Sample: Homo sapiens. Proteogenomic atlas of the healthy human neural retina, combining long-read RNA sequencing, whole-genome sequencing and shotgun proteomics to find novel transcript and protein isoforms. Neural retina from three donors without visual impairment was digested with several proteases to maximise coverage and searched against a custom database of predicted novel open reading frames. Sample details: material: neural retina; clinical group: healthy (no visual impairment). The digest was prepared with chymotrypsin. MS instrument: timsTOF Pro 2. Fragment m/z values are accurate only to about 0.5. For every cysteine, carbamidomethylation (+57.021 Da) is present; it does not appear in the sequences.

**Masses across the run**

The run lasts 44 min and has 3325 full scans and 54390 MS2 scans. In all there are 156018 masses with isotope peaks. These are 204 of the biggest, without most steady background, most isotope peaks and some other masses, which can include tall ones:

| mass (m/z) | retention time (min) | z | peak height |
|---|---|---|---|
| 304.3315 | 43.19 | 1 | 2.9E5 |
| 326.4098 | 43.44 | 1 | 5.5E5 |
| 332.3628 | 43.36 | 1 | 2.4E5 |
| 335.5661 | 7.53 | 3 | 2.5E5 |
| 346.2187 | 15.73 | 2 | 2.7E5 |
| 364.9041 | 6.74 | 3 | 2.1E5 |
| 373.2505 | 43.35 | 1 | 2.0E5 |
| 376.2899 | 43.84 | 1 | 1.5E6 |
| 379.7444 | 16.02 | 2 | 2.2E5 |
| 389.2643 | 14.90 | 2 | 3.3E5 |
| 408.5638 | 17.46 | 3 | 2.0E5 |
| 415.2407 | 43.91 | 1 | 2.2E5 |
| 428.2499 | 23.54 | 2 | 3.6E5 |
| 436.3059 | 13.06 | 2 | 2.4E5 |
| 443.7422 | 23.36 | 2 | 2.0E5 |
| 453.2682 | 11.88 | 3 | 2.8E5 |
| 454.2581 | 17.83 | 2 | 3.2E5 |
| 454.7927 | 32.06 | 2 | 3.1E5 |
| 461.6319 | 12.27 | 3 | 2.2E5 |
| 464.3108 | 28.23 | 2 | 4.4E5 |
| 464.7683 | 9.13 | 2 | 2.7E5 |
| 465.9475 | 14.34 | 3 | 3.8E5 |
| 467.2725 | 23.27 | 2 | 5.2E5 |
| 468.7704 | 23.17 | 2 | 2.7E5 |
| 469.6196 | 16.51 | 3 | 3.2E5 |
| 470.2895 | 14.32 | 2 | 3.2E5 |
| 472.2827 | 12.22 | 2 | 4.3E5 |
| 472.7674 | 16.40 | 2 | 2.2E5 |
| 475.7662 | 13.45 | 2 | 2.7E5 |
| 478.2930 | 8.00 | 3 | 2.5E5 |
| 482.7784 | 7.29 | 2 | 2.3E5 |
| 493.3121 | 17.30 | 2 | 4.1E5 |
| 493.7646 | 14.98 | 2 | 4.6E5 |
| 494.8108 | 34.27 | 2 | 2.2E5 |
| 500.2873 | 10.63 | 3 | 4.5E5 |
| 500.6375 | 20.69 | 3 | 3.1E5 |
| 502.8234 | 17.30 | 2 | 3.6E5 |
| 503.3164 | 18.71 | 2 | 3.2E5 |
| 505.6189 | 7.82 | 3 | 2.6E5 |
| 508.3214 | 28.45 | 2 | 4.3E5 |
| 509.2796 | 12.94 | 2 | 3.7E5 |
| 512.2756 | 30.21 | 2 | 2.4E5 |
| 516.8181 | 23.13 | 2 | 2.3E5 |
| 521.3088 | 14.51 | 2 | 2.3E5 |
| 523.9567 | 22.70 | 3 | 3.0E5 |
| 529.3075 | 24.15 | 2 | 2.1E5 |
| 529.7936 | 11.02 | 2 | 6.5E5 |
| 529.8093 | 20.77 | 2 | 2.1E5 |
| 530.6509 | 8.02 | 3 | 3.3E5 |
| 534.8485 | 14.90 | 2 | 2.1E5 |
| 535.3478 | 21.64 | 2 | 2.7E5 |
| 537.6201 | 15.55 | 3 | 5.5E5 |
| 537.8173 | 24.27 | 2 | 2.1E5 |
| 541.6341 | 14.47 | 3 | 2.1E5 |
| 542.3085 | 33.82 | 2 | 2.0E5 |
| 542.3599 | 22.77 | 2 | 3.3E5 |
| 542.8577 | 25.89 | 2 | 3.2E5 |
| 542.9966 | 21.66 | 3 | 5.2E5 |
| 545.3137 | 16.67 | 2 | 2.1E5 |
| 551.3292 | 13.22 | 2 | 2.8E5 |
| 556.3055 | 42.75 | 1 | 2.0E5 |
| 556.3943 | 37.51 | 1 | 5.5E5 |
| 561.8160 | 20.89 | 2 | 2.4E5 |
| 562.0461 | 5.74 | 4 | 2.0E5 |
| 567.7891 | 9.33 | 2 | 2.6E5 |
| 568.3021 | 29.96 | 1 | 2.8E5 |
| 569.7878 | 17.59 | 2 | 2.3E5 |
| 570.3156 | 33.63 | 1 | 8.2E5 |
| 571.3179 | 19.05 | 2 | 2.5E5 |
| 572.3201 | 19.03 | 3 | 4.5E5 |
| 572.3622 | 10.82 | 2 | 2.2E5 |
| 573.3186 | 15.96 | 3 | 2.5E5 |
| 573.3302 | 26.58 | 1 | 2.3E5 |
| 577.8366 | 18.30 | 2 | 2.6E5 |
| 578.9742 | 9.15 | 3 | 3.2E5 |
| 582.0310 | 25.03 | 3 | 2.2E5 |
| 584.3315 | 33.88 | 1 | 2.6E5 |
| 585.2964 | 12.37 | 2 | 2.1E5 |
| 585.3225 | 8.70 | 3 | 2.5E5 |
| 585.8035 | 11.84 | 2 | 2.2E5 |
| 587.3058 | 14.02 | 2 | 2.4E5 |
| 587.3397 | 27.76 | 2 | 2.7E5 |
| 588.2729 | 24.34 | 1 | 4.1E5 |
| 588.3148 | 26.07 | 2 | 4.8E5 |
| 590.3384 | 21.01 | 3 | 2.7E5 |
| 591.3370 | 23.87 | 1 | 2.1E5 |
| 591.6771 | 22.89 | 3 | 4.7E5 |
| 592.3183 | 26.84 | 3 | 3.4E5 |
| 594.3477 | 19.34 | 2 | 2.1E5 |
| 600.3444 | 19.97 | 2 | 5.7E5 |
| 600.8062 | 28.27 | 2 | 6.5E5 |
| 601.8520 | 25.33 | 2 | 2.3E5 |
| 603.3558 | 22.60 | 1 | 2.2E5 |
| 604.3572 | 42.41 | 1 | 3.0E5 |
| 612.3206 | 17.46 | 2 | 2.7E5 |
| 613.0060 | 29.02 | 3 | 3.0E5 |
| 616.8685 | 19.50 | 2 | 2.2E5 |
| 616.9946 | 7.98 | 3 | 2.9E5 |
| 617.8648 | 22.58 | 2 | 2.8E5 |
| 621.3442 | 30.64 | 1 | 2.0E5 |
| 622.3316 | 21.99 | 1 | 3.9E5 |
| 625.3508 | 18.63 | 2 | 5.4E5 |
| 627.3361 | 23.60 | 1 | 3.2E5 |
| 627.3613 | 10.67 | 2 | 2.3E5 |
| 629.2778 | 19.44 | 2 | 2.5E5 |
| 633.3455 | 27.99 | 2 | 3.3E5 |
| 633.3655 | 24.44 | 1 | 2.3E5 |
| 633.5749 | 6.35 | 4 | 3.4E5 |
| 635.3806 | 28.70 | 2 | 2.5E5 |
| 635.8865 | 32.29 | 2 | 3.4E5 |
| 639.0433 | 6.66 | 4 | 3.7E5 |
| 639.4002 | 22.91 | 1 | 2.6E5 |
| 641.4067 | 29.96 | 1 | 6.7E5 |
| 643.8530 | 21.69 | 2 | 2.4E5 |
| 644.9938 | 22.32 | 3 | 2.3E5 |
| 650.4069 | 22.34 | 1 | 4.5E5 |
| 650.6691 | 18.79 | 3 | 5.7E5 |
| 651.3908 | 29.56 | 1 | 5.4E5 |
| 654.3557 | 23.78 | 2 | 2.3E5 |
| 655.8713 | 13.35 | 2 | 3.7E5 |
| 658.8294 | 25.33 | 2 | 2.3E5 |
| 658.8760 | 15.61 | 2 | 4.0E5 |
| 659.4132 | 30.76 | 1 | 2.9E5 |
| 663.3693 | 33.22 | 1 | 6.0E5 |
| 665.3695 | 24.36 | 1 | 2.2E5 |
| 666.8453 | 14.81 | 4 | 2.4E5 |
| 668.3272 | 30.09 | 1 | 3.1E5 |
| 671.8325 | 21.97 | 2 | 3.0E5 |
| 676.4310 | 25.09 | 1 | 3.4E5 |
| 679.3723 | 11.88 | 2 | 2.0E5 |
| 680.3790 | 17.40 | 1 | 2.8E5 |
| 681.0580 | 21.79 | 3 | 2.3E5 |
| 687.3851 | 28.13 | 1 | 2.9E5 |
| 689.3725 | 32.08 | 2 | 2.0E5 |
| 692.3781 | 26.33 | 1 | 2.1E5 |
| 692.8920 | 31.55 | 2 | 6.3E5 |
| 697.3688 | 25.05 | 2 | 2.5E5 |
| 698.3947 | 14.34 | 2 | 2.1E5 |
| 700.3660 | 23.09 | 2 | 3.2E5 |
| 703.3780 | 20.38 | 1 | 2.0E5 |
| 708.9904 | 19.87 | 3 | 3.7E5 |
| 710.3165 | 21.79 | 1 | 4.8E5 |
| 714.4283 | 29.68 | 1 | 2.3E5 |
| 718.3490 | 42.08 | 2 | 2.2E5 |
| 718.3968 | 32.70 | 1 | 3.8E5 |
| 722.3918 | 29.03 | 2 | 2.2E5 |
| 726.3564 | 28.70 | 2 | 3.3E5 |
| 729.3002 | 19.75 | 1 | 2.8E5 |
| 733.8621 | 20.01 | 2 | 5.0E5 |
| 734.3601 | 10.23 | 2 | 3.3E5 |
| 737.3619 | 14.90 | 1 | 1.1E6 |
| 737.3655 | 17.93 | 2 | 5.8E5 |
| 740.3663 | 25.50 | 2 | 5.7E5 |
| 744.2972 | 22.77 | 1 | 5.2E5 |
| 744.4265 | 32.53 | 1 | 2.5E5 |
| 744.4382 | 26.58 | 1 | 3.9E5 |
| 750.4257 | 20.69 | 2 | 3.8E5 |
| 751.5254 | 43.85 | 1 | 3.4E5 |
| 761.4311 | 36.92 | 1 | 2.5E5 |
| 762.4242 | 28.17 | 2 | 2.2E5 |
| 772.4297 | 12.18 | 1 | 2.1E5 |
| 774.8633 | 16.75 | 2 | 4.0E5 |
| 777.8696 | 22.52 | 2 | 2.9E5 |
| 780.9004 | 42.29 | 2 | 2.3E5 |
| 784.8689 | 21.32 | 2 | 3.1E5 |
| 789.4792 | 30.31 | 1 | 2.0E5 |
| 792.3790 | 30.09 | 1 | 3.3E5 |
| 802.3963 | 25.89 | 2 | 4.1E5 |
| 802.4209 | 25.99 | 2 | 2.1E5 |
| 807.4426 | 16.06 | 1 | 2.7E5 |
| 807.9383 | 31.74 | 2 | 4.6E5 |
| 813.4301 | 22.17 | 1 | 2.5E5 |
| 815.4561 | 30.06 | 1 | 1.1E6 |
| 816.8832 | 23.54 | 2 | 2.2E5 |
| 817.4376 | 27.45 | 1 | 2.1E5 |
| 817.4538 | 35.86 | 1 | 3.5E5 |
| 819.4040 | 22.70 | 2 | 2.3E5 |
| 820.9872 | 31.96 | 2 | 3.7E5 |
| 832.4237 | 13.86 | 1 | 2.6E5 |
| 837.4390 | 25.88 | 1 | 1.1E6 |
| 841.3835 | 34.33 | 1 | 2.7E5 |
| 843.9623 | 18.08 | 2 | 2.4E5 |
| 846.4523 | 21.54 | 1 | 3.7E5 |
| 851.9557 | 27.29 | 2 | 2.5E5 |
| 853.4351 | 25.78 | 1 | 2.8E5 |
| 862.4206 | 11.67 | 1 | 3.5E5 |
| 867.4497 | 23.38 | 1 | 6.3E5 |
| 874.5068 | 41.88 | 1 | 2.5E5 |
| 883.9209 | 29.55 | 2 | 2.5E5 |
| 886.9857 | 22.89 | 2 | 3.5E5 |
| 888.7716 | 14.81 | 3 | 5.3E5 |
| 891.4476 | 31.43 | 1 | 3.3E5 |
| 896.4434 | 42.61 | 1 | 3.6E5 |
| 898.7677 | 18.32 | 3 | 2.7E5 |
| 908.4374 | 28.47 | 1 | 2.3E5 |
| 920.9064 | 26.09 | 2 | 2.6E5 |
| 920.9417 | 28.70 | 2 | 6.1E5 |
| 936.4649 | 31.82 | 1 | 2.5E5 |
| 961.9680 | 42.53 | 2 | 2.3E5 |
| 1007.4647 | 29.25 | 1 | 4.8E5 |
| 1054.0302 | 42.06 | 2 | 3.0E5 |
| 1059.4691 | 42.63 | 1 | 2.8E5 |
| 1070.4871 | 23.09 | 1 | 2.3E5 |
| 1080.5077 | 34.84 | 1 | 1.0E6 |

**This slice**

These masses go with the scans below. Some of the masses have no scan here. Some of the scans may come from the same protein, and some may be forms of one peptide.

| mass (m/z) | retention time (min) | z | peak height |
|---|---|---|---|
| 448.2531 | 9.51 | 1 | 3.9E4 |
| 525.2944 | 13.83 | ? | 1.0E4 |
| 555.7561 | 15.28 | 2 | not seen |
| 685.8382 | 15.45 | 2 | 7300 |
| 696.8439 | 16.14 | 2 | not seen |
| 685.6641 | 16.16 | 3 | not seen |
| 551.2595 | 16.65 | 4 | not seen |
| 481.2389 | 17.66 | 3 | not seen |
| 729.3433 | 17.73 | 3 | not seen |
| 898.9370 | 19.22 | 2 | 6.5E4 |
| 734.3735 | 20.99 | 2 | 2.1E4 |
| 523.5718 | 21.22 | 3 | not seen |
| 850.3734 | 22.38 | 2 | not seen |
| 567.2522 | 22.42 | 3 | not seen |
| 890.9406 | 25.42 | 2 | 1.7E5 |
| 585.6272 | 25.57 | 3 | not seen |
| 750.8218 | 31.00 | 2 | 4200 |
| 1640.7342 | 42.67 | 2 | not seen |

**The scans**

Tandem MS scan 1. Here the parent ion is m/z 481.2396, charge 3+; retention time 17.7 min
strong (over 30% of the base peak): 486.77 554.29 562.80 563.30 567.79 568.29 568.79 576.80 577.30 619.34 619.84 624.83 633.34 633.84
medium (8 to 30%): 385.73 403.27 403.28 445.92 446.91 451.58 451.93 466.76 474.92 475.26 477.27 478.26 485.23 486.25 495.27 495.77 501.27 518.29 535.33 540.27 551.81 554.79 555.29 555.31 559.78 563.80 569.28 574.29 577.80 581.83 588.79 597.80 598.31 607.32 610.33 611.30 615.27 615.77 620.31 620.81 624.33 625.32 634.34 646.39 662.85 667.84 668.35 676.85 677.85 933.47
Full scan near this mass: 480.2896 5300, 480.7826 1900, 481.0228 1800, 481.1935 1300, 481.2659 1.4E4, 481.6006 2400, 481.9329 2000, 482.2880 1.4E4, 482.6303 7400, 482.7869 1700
Assigned peaks: {"b10^2": 576.80, "b11^2": 633.34, "y6": 624.33, "b4": 518.29, "b12^2": 676.85, "b9^2": 495.27, "b3": 403.28, "b8^2": 466.76, "b4-17": 501.27, "b5": 646.39}
Call: RVFDKDGNGYISA
Estimated probability: 99%
Source protein: Calmodulin-1 (CALM1, P0DP23)

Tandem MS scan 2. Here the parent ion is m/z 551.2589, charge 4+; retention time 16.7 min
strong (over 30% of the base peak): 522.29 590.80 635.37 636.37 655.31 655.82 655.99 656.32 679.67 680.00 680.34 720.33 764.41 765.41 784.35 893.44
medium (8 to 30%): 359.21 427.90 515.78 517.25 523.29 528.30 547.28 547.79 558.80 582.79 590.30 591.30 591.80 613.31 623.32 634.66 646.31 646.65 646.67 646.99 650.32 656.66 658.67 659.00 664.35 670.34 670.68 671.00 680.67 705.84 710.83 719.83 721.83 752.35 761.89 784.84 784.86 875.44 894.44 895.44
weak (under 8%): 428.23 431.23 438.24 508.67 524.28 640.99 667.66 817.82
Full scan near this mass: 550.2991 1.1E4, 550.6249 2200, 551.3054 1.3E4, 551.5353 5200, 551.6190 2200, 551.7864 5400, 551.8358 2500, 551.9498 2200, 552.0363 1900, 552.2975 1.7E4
Assigned peaks: {"y6": 764.41, "b16^3": 656.32, "y5": 635.37, "b11^2": 655.31, "y4": 522.29, "b17^3": 680.00, "b10^2": 590.80, "y7": 893.44, "y5 13C": 636.37, "b13^2": 784.35, "y6 13C": 765.41, "b12^2": 719.83, "y4 13C": 523.29, "y7 13C": 894.44, "y7-18": 875.44, "b3": 359.21, "y16^3": 667.66}
Call: MARKM(+15.99)KDTDSEEEIREAF
Estimated probability: 60%
Not ruled out: M(+15.99)ARKMKDTDSEEEIREAF, 40%
Localization is not certain.
Source protein: Calmodulin-1 (CALM1, P0DP23)

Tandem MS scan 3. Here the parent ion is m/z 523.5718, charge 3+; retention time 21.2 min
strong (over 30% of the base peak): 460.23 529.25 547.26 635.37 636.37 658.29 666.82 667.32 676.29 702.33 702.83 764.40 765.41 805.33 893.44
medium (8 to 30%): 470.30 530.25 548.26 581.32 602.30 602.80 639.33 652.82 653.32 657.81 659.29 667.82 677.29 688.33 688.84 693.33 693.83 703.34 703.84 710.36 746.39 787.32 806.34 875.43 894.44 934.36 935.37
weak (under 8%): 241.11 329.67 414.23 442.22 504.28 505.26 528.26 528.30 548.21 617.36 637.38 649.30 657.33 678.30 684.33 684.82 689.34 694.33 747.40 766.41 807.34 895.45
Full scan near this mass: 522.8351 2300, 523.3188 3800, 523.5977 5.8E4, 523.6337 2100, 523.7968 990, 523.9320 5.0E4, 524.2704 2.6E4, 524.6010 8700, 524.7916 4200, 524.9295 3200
Assigned peaks: {"b12^2": 702.33, "y5": 635.37, "b6": 676.29, "y6": 764.40, "b11^2": 666.82, "b7": 805.33, "y6 13C": 765.41, "y7": 893.44, "y5 13C": 636.37, "b5": 547.26, "b4": 460.23, "b5-18": 529.25, "b8": 934.36, "b6 13C": 677.29, "b7 13C": 806.34, "b10^2": 602.30, "b12-18^2": 693.33, "y7 13C": 894.44, "y7-18": 875.43, "y6-18": 746.39, "b7-18": 787.32, "b11-18^2": 657.81, "b8 13C": 935.37, "y5-18": 617.36, "b4-18": 442.22, "y4-18": 504.28, "b5 13C": 548.21, "b6-18^2": 329.67}
Call: KDTDSEEEIREAF
Estimated probability: 99%
Source protein: Calmodulin-1 (CALM1, P0DP23)

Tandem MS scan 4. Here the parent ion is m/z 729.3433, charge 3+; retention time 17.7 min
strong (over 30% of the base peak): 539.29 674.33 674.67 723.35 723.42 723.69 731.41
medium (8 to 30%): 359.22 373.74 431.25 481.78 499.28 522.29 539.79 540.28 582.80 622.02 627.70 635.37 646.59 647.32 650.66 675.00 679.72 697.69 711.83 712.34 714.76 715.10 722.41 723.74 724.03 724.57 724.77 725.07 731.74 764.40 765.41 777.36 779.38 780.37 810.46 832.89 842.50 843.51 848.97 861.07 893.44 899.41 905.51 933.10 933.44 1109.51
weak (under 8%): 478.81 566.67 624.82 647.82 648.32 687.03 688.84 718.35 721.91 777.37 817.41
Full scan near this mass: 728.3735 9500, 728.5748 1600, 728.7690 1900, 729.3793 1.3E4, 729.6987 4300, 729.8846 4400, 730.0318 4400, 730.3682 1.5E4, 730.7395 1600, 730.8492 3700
Against scan 3, the neutral mass is about 617.31 Da heavier. Recurring here: scan 3's y5, y6 and y7.
Assigned peaks: {"precursor-18^3": 723.35, "b17^3": 674.33, "b9^2": 539.29, "y5": 635.37, "b11^2": 647.32, "b12^2 or y12-18^2": 711.83, "b10^2": 582.80, "y7": 893.44, "y6": 764.40, "b7^2": 431.25, "b8^2": 481.78, "y9": 1109.51, "y4": 522.29, "b3": 359.22, "b14^2": 832.89, "a6": 718.35}
Call: MARKMKDTDSEEEIREAF
Estimated probability: 99%
Source protein: Calmodulin-1 (CALM1, P0DP23)

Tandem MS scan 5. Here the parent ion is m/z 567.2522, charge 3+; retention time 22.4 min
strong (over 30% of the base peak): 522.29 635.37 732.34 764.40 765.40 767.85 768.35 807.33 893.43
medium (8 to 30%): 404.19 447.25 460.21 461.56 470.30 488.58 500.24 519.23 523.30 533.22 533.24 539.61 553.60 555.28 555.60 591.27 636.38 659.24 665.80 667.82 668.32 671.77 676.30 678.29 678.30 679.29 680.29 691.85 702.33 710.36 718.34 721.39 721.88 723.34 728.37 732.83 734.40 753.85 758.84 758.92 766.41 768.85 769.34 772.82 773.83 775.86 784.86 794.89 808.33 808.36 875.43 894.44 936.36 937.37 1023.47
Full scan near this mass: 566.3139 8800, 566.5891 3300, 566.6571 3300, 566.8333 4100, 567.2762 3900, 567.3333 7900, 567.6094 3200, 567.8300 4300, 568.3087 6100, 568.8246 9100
Relative to scan 3, the neutral mass is about 131.04 Da heavier. The peaks in common include scan 3's y5, y6 and y7. Moved by the same mass, divided by the ion's charge: that scan's b4 to 591.27 (b5 here), b5 to 678.29 (b6 here), b6 to 807.33 (b7 here), b7 to 936.36 (b8 here), b10^2 to 667.82 (b11^2 here).
Assigned peaks: {"y6": 764.40, "y5": 635.37, "b13^2": 767.85, "b12^2": 732.34, "y7": 893.43, "b7": 807.33, "y4": 522.29, "y7 13C": 894.44, "b11^2": 667.82, "b5": 591.27, "y5 13C": 636.38, "b6": 678.29, "y13^2": 784.86, "y4 13C": 523.30, "b9^2": 533.24, "b8": 936.36, "y9^2": 555.28, "b7^2": 404.19, "y7^2": 447.25, "b7 13C": 808.33}
Call: MKDTDSEEEIREAF
Estimated probability: 99%
Source protein: Calmodulin-1 (CALM1, P0DP23)

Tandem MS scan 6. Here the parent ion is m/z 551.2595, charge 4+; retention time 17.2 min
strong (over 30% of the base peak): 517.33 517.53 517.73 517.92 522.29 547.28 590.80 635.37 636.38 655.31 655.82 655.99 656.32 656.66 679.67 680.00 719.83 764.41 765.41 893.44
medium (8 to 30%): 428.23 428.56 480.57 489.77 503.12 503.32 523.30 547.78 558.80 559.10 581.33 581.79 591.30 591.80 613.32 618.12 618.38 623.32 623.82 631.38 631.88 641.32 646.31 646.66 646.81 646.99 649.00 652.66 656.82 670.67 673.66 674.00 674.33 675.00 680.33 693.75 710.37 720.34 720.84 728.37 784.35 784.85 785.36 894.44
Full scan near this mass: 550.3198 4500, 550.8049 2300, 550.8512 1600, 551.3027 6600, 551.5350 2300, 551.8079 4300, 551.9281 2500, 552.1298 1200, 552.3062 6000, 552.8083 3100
Compared with scan 4, the neutral mass is about 16.00 Da heavier. Recurring here: that scan's y4, y5, y6 and y7. Moved by the same mass, divided by the ion's charge: that scan's b10^2 to 590.80, b11^2 to 655.31.
Assigned peaks: {"y6": 764.41, "b10^2": 590.80, "y5": 635.37, "b11^2": 655.31, "y4": 522.29, "b12^2": 719.83, "y6 13C": 765.41, "y7": 893.44, "y5 13C": 636.38, "b4": 503.32, "b13^2": 784.35, "y4 13C": 523.30, "y7 13C": 894.44}
Call: M(+15.99)ARKMKDTDSEEEIREAF
Estimated probability: 65%
Not ruled out: MARKM(+15.99)KDTDSEEEIREAF, 35%
Localization is not certain.
Source protein: Calmodulin-1 (CALM1, P0DP23)

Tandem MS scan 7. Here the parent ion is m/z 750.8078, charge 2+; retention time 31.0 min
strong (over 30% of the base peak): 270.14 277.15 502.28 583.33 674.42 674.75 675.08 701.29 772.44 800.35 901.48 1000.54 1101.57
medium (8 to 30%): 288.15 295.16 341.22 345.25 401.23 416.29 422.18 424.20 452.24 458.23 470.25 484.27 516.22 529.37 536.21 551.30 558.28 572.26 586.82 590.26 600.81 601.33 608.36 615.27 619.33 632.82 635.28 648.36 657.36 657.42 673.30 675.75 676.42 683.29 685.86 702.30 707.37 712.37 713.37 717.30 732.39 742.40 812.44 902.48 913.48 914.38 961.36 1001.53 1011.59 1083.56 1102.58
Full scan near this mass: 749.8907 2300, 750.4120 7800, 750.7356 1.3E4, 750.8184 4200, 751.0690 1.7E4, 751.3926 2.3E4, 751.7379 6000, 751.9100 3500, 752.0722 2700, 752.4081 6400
Assigned peaks: {"y6": 800.35, "y5 or b7": 701.29, "y2": 295.16, "y3": 424.20, "b4": 401.23, "b5": 516.22, "b7-18 or y5-18": 683.29}
Call: DIDGDGQVNYEEF
Estimated probability: 80%
Source protein: Calmodulin-1 (CALM1, P0DP23), if the peptide is right

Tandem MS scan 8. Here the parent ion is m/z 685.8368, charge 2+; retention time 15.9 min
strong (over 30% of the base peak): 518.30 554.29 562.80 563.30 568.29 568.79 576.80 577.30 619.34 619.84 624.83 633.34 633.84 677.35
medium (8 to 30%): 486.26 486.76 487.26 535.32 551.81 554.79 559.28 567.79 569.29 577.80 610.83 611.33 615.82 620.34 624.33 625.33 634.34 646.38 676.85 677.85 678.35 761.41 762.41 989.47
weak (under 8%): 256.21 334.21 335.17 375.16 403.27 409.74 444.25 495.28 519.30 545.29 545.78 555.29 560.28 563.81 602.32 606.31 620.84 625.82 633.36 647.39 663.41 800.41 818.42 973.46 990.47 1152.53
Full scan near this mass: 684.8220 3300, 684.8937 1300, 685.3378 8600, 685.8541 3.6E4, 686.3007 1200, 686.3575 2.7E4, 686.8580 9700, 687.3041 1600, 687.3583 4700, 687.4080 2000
Against scan 1, this peptide measures about 71.04 Da lighter. The peaks in common include scan 1's b3, b4, b5, b10^2 and b11^2.
Assigned peaks: {"b11^2": 633.34, "b10^2": 576.80, "b4": 518.30, "b6": 761.41, "precursor-18^2": 676.85, "b5": 646.38, "b6 13C": 762.41, "b9": 989.47, "y5-18": 535.32, "b10": 1152.53, "b7": 818.42, "b4 13C": 519.30, "b5 13C": 647.39, "b3": 403.27, "a3": 375.16, "b9 13C": 990.47, "b2": 256.21, "b7-18": 800.41}
Call: RVFDKDGNGYIS
Estimated probability: 99%
Source protein: Calmodulin-1 (CALM1, P0DP23)

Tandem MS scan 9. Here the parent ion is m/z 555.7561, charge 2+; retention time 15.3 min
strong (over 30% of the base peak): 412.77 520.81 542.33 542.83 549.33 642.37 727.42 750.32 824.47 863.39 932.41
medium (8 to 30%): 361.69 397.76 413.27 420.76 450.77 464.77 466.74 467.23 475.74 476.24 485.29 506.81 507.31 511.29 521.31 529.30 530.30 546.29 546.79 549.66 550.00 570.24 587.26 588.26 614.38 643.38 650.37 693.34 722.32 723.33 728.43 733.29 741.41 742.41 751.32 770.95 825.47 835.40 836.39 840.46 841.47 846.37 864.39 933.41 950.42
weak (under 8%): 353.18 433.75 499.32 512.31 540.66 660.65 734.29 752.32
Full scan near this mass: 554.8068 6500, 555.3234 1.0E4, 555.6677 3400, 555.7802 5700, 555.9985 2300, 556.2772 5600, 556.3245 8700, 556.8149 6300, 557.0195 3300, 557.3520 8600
Assigned peaks: {"b7": 750.32, "b8": 863.39, "b9-18": 932.41, "b7 13C": 751.32, "b8 13C": 864.39, "b9": 950.42, "b7-17": 733.29, "b6": 587.26, "precursor-18^2": 546.79, "b8-17": 846.37, "b6-17": 570.24, "b6 13C": 588.26}
Call: DKDGNGYISAA
Estimated probability: 99%
Source protein: Calmodulin-1 (CALM1, P0DP23)

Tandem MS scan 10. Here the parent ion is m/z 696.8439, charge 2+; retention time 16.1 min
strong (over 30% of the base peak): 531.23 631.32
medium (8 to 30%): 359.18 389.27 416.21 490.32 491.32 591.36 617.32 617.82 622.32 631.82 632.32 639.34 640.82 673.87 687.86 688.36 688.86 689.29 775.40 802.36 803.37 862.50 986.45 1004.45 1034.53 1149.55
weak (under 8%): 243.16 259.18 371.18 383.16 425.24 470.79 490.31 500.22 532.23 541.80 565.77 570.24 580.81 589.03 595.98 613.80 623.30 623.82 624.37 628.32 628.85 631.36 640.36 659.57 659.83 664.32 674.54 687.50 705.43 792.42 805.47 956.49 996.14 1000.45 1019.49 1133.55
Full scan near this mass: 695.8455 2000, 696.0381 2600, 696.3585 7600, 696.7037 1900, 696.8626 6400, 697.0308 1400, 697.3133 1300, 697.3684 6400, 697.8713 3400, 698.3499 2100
Assigned peaks: {"b12^2": 631.32, "b5": 531.23, "y3": 389.27, "y5": 591.36, "precursor-18^2": 687.86, "y12^2": 639.34, "y11": 1149.55, "y8": 862.50, "b8": 802.36, "b10": 1004.45, "b4": 416.21, "b3": 359.18, "b10-18": 986.45, "b7": 689.29, "y10": 1034.53, "b8 13C": 803.37, "y4": 490.32, "y6-17": 687.50, "b5 13C": 532.23, "y2-18": 243.16, "y7": 805.47, "b6-18": 570.24, "y3-18": 371.18}
Call: DKDGDGTITTKEL
Estimated probability: 99%
Source protein: Calmodulin-1 (CALM1, P0DP23)

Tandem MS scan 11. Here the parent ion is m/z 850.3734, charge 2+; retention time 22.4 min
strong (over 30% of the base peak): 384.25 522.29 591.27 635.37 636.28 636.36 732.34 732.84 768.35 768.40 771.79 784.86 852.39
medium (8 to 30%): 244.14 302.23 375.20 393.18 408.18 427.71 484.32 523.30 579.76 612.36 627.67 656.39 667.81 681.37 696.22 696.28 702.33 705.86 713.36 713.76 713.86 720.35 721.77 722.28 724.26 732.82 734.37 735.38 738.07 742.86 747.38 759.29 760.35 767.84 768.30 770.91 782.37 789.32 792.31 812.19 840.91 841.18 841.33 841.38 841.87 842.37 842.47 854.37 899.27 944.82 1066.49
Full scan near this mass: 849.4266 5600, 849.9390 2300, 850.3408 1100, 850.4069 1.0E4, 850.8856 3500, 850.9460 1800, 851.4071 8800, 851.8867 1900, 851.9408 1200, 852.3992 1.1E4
The same neutral mass as scan 5, in a different charge state and at about the same time. Shared peaks include scan 5's b5, b12^2, y4, y5 and y13^2.
Assigned peaks: {"y5": 635.37, "y4": 522.29, "b12^2": 732.34, "b5": 591.27, "y13^2": 784.86, "y6-17": 747.38, "precursor-18^2": 841.38, "b3": 375.20, "b7-18": 789.32, "y4 13C": 523.30}
Call: MKDTDSEEEIREAF
Estimated probability: 99%
Source protein: Calmodulin-1 (CALM1, P0DP23)

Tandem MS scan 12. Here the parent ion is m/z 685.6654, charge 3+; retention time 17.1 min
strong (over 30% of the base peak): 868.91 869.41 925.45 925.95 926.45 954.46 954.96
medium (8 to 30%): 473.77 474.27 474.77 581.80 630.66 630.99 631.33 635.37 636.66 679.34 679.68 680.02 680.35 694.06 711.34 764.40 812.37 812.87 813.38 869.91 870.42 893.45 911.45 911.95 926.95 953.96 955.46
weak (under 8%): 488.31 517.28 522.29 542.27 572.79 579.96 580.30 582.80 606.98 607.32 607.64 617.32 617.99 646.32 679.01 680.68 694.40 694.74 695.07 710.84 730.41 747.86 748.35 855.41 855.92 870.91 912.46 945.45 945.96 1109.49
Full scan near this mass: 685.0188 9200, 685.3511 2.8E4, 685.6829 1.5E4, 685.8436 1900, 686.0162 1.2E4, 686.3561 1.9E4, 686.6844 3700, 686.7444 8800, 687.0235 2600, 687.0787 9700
Relative to scan 4, the neutral mass is about 131.03 Da lighter. Shared peaks include that scan's y4, y5, y6, y7 and y9. Shifted by that mass, divided by the ion's charge: that scan's b9^2 to 473.77 (b8^2 here), b10^2 to 517.28 (b9^2 here), b11^2 to 581.80 (b10^2 here).
Assigned peaks: {"b10^2": 581.80, "precursor-18^3": 679.68, "b8^2": 473.77, "y5": 635.37, "y6": 764.40, "y7": 893.45, "y4": 522.29, "b9^2": 517.28, "b11^2": 646.32, "b12^2": 710.84, "y9": 1109.49, "b16^2": 945.45, "y5-18": 617.32, "b6": 730.41}
Call: ARKMKDTDSEEEIREAF
Estimated probability: 90%
Source protein: Calmodulin-1 (CALM1, P0DP23)

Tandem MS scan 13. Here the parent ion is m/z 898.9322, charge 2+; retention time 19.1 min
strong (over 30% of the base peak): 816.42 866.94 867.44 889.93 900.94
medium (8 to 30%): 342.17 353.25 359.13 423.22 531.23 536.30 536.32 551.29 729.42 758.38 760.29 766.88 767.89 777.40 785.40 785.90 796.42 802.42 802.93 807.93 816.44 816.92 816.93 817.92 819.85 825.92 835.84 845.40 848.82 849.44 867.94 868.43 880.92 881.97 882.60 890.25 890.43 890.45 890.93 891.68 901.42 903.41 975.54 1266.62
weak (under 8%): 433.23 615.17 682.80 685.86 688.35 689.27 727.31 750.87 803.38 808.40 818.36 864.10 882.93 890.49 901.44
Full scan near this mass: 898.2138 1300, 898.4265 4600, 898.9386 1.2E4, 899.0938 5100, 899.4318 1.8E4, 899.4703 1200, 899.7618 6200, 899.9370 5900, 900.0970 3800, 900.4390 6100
Relative to scan 10, the neutral mass is about 404.18 Da heavier. Shared peaks include scan 10's b3, b5, b7 and b8. Shifted by that mass: that scan's y8 to 1266.62 (y12 here).
Assigned peaks: {"b16^2": 816.42, "precursor-18^2": 889.93, "y4": 423.22, "b9": 903.41, "y5": 536.30, "b5": 531.23, "y12": 1266.62, "b8": 802.42, "y15^2": 777.40, "b3-17": 342.17, "b8-17": 785.40, "b3": 359.13, "b7": 689.27}
Call: DKDGDGTITTKELGTVM(+15.99)
Estimated probability: 99%
Source protein: Calmodulin-1 (CALM1, P0DP23)

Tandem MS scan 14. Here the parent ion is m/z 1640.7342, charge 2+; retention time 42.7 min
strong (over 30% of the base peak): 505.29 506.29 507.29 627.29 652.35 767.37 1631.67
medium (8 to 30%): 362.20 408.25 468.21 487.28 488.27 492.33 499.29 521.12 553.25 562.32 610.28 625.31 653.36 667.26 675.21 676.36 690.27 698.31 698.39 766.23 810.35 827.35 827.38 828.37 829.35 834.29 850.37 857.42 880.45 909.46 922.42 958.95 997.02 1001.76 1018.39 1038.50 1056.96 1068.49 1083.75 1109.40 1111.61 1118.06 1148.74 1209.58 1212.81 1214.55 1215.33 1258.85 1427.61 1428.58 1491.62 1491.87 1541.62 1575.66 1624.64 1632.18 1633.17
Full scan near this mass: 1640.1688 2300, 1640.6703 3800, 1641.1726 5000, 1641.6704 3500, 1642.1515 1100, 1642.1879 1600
Assigned peaks: {"y4": 505.29, "y5": 652.35, "y4 13C": 506.29, "b6": 627.29, "y6": 767.37, "precursor-18^2": 1631.67, "b8": 827.35, "y4-18": 487.28, "b8-17": 810.35, "b7": 698.39, "y5 13C": 653.36, "b13": 1427.61, "y9": 1038.50, "b14": 1541.62, "y7": 880.45, "y3": 408.25, "b10": 1068.49, "b9-18": 922.42, "b13 13C": 1428.58, "b6-17": 610.28, "y11": 1209.58}
Call: GQNPTEAELQDMINEVDADGNGTIDFPEFL picked at isotope +1
Estimated probability: 85%
Source protein: Calmodulin-1 (CALM1, P0DP23)

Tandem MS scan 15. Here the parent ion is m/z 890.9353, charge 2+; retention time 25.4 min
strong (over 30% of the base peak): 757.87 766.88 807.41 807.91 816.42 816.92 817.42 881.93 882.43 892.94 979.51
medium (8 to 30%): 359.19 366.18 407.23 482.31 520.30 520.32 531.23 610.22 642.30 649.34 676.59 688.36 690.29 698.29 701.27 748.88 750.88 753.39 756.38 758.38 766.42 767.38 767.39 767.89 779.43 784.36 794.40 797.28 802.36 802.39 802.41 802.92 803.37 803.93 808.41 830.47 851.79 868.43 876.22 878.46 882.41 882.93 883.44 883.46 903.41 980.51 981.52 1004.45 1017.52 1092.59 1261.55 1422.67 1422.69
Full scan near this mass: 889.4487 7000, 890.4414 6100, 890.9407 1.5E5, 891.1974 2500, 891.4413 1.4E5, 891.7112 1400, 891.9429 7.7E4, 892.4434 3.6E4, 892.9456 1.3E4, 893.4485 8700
Against scan 13, this peptide measures about 15.99 Da lighter. Recurring here: that scan's b3, b5, b8, b9 and b16^2. Moved by the same mass: that scan's y4 to 407.23, y5 to 520.32.
Assigned peaks: {"b16^2": 816.42, "b15^2": 766.88, "precursor-18^2": 881.93, "y9": 979.51, "b8": 802.36, "y10": 1092.59, "b8-18": 784.36, "b5": 531.23, "b9": 903.41, "y6": 649.34, "y4": 407.23, "y5": 520.32, "b10": 1004.45, "b3": 359.19, "b12": 1261.55, "y14": 1422.69, "y9 13C": 980.51, "y8": 878.46}
Call: DKDGDGTITTKELGTVM
Estimated probability: 99%
Source protein: Calmodulin-1 (CALM1, P0DP23)

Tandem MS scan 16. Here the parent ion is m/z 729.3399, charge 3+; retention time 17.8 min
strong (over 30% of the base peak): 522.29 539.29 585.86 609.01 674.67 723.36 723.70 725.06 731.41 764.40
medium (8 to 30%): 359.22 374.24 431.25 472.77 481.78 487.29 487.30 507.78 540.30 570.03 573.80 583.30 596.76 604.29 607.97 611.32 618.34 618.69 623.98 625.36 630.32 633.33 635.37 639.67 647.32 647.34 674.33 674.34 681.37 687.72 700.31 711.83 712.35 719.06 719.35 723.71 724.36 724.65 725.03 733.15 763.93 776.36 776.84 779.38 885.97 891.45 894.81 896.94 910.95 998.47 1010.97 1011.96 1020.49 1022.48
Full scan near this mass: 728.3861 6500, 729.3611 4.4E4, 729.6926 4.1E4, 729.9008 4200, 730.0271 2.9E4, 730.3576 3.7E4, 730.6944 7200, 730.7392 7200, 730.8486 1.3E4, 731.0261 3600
The same precursor as scan 4 and at about the same time. Shared peaks include scan 4's b7^2, b8^2, b9^2, b11^2, b17^3, y4, y5 and y6.
Assigned peaks: {"b9^2": 539.29, "precursor-18^3": 723.36, "y6": 764.40, "y4": 522.29, "b17^3": 674.67, "b3": 359.22, "b7^2": 431.25, "b5": 618.34, "b12^2 or y12-18^2": 711.83, "b11^2": 647.32, "b4": 487.30, "b17^2": 1010.97, "y8": 1022.48, "y5": 635.37, "b15^2": 910.95, "b8^2": 481.78}
Call: MARKMKDTDSEEEIREAF
Estimated probability: 99%
Source protein: Calmodulin-1 (CALM1, P0DP23)

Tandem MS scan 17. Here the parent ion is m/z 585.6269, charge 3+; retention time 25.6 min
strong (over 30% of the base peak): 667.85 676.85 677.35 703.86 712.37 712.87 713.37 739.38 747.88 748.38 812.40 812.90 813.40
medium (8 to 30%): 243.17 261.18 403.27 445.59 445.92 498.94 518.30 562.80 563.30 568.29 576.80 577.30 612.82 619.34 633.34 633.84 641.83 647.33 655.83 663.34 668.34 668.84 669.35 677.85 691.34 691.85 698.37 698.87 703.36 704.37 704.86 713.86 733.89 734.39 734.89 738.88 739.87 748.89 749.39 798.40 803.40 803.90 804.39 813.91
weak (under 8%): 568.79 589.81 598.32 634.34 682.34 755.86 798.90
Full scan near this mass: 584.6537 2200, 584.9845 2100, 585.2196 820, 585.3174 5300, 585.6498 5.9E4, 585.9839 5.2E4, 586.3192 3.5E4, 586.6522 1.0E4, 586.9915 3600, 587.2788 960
Against scan 1, this peptide measures about 313.16 Da heavier. The peaks in common include scan 1's b4, b10^2 and b11^2.
Assigned peaks: {"b15^2": 812.40, "b14^2": 747.88, "b13^2": 712.37, "y13^2 or b12^2": 676.85, "b12-18^2 or y13-18^2": 667.85, "y2-18": 243.17, "b11^2": 633.34, "b4": 518.30, "y12^2": 619.34, "b10^2": 576.80, "y2": 261.18, "y4 or b3": 403.27}
Call: RVFDKDGNGYISAAEL
Estimated probability: 99%
Source protein: Calmodulin-1 (CALM1, P0DP23)

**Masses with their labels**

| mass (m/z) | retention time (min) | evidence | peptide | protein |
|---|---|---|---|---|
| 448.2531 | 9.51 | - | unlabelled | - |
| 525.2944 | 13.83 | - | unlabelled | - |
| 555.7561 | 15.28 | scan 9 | DKDGNGYISAA | CALM1 |
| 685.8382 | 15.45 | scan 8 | RVFDKDGNGYIS | CALM1 |
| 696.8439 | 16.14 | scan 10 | DKDGDGTITTKEL | CALM1 |
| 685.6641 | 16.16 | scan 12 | ARKMKDTDSEEEIREAF | CALM1 |
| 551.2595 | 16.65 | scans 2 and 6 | M(+15.99)ARKMKDTDSEEEIREAF (site uncertain) | CALM1 |
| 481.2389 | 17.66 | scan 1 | RVFDKDGNGYISA | CALM1 |
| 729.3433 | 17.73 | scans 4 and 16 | MARKMKDTDSEEEIREAF | CALM1 |
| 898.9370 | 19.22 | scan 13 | DKDGDGTITTKELGTVM(+15.99) | CALM1 |
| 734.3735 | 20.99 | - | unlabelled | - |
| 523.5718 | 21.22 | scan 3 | KDTDSEEEIREAF | CALM1 |
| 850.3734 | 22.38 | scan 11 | MKDTDSEEEIREAF | CALM1 |
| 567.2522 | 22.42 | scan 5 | MKDTDSEEEIREAF | CALM1 |
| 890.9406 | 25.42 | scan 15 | DKDGDGTITTKELGTVM | CALM1 |
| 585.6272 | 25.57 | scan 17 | RVFDKDGNGYISAAEL | CALM1 |
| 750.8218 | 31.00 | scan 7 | DIDGDGQVNYEEF (uncertain) | CALM1, if the peptide is right |
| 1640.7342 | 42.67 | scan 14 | GQNPTEAELQDMINEVDADGNGTIDFPEFL picked at isotope +1 | CALM1 |

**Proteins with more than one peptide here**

- Scans 1, 2, 3, 4, 5, 6, 8, 9, 10, 11, 12, 13, 14, 15, 16 and 17: 11 peptides of Calmodulin-1 (CALM1, P0DP23). These scans cover residues 21-37, 41-70 and 73-106 of its 149 residues. Scan 7 may belong here too.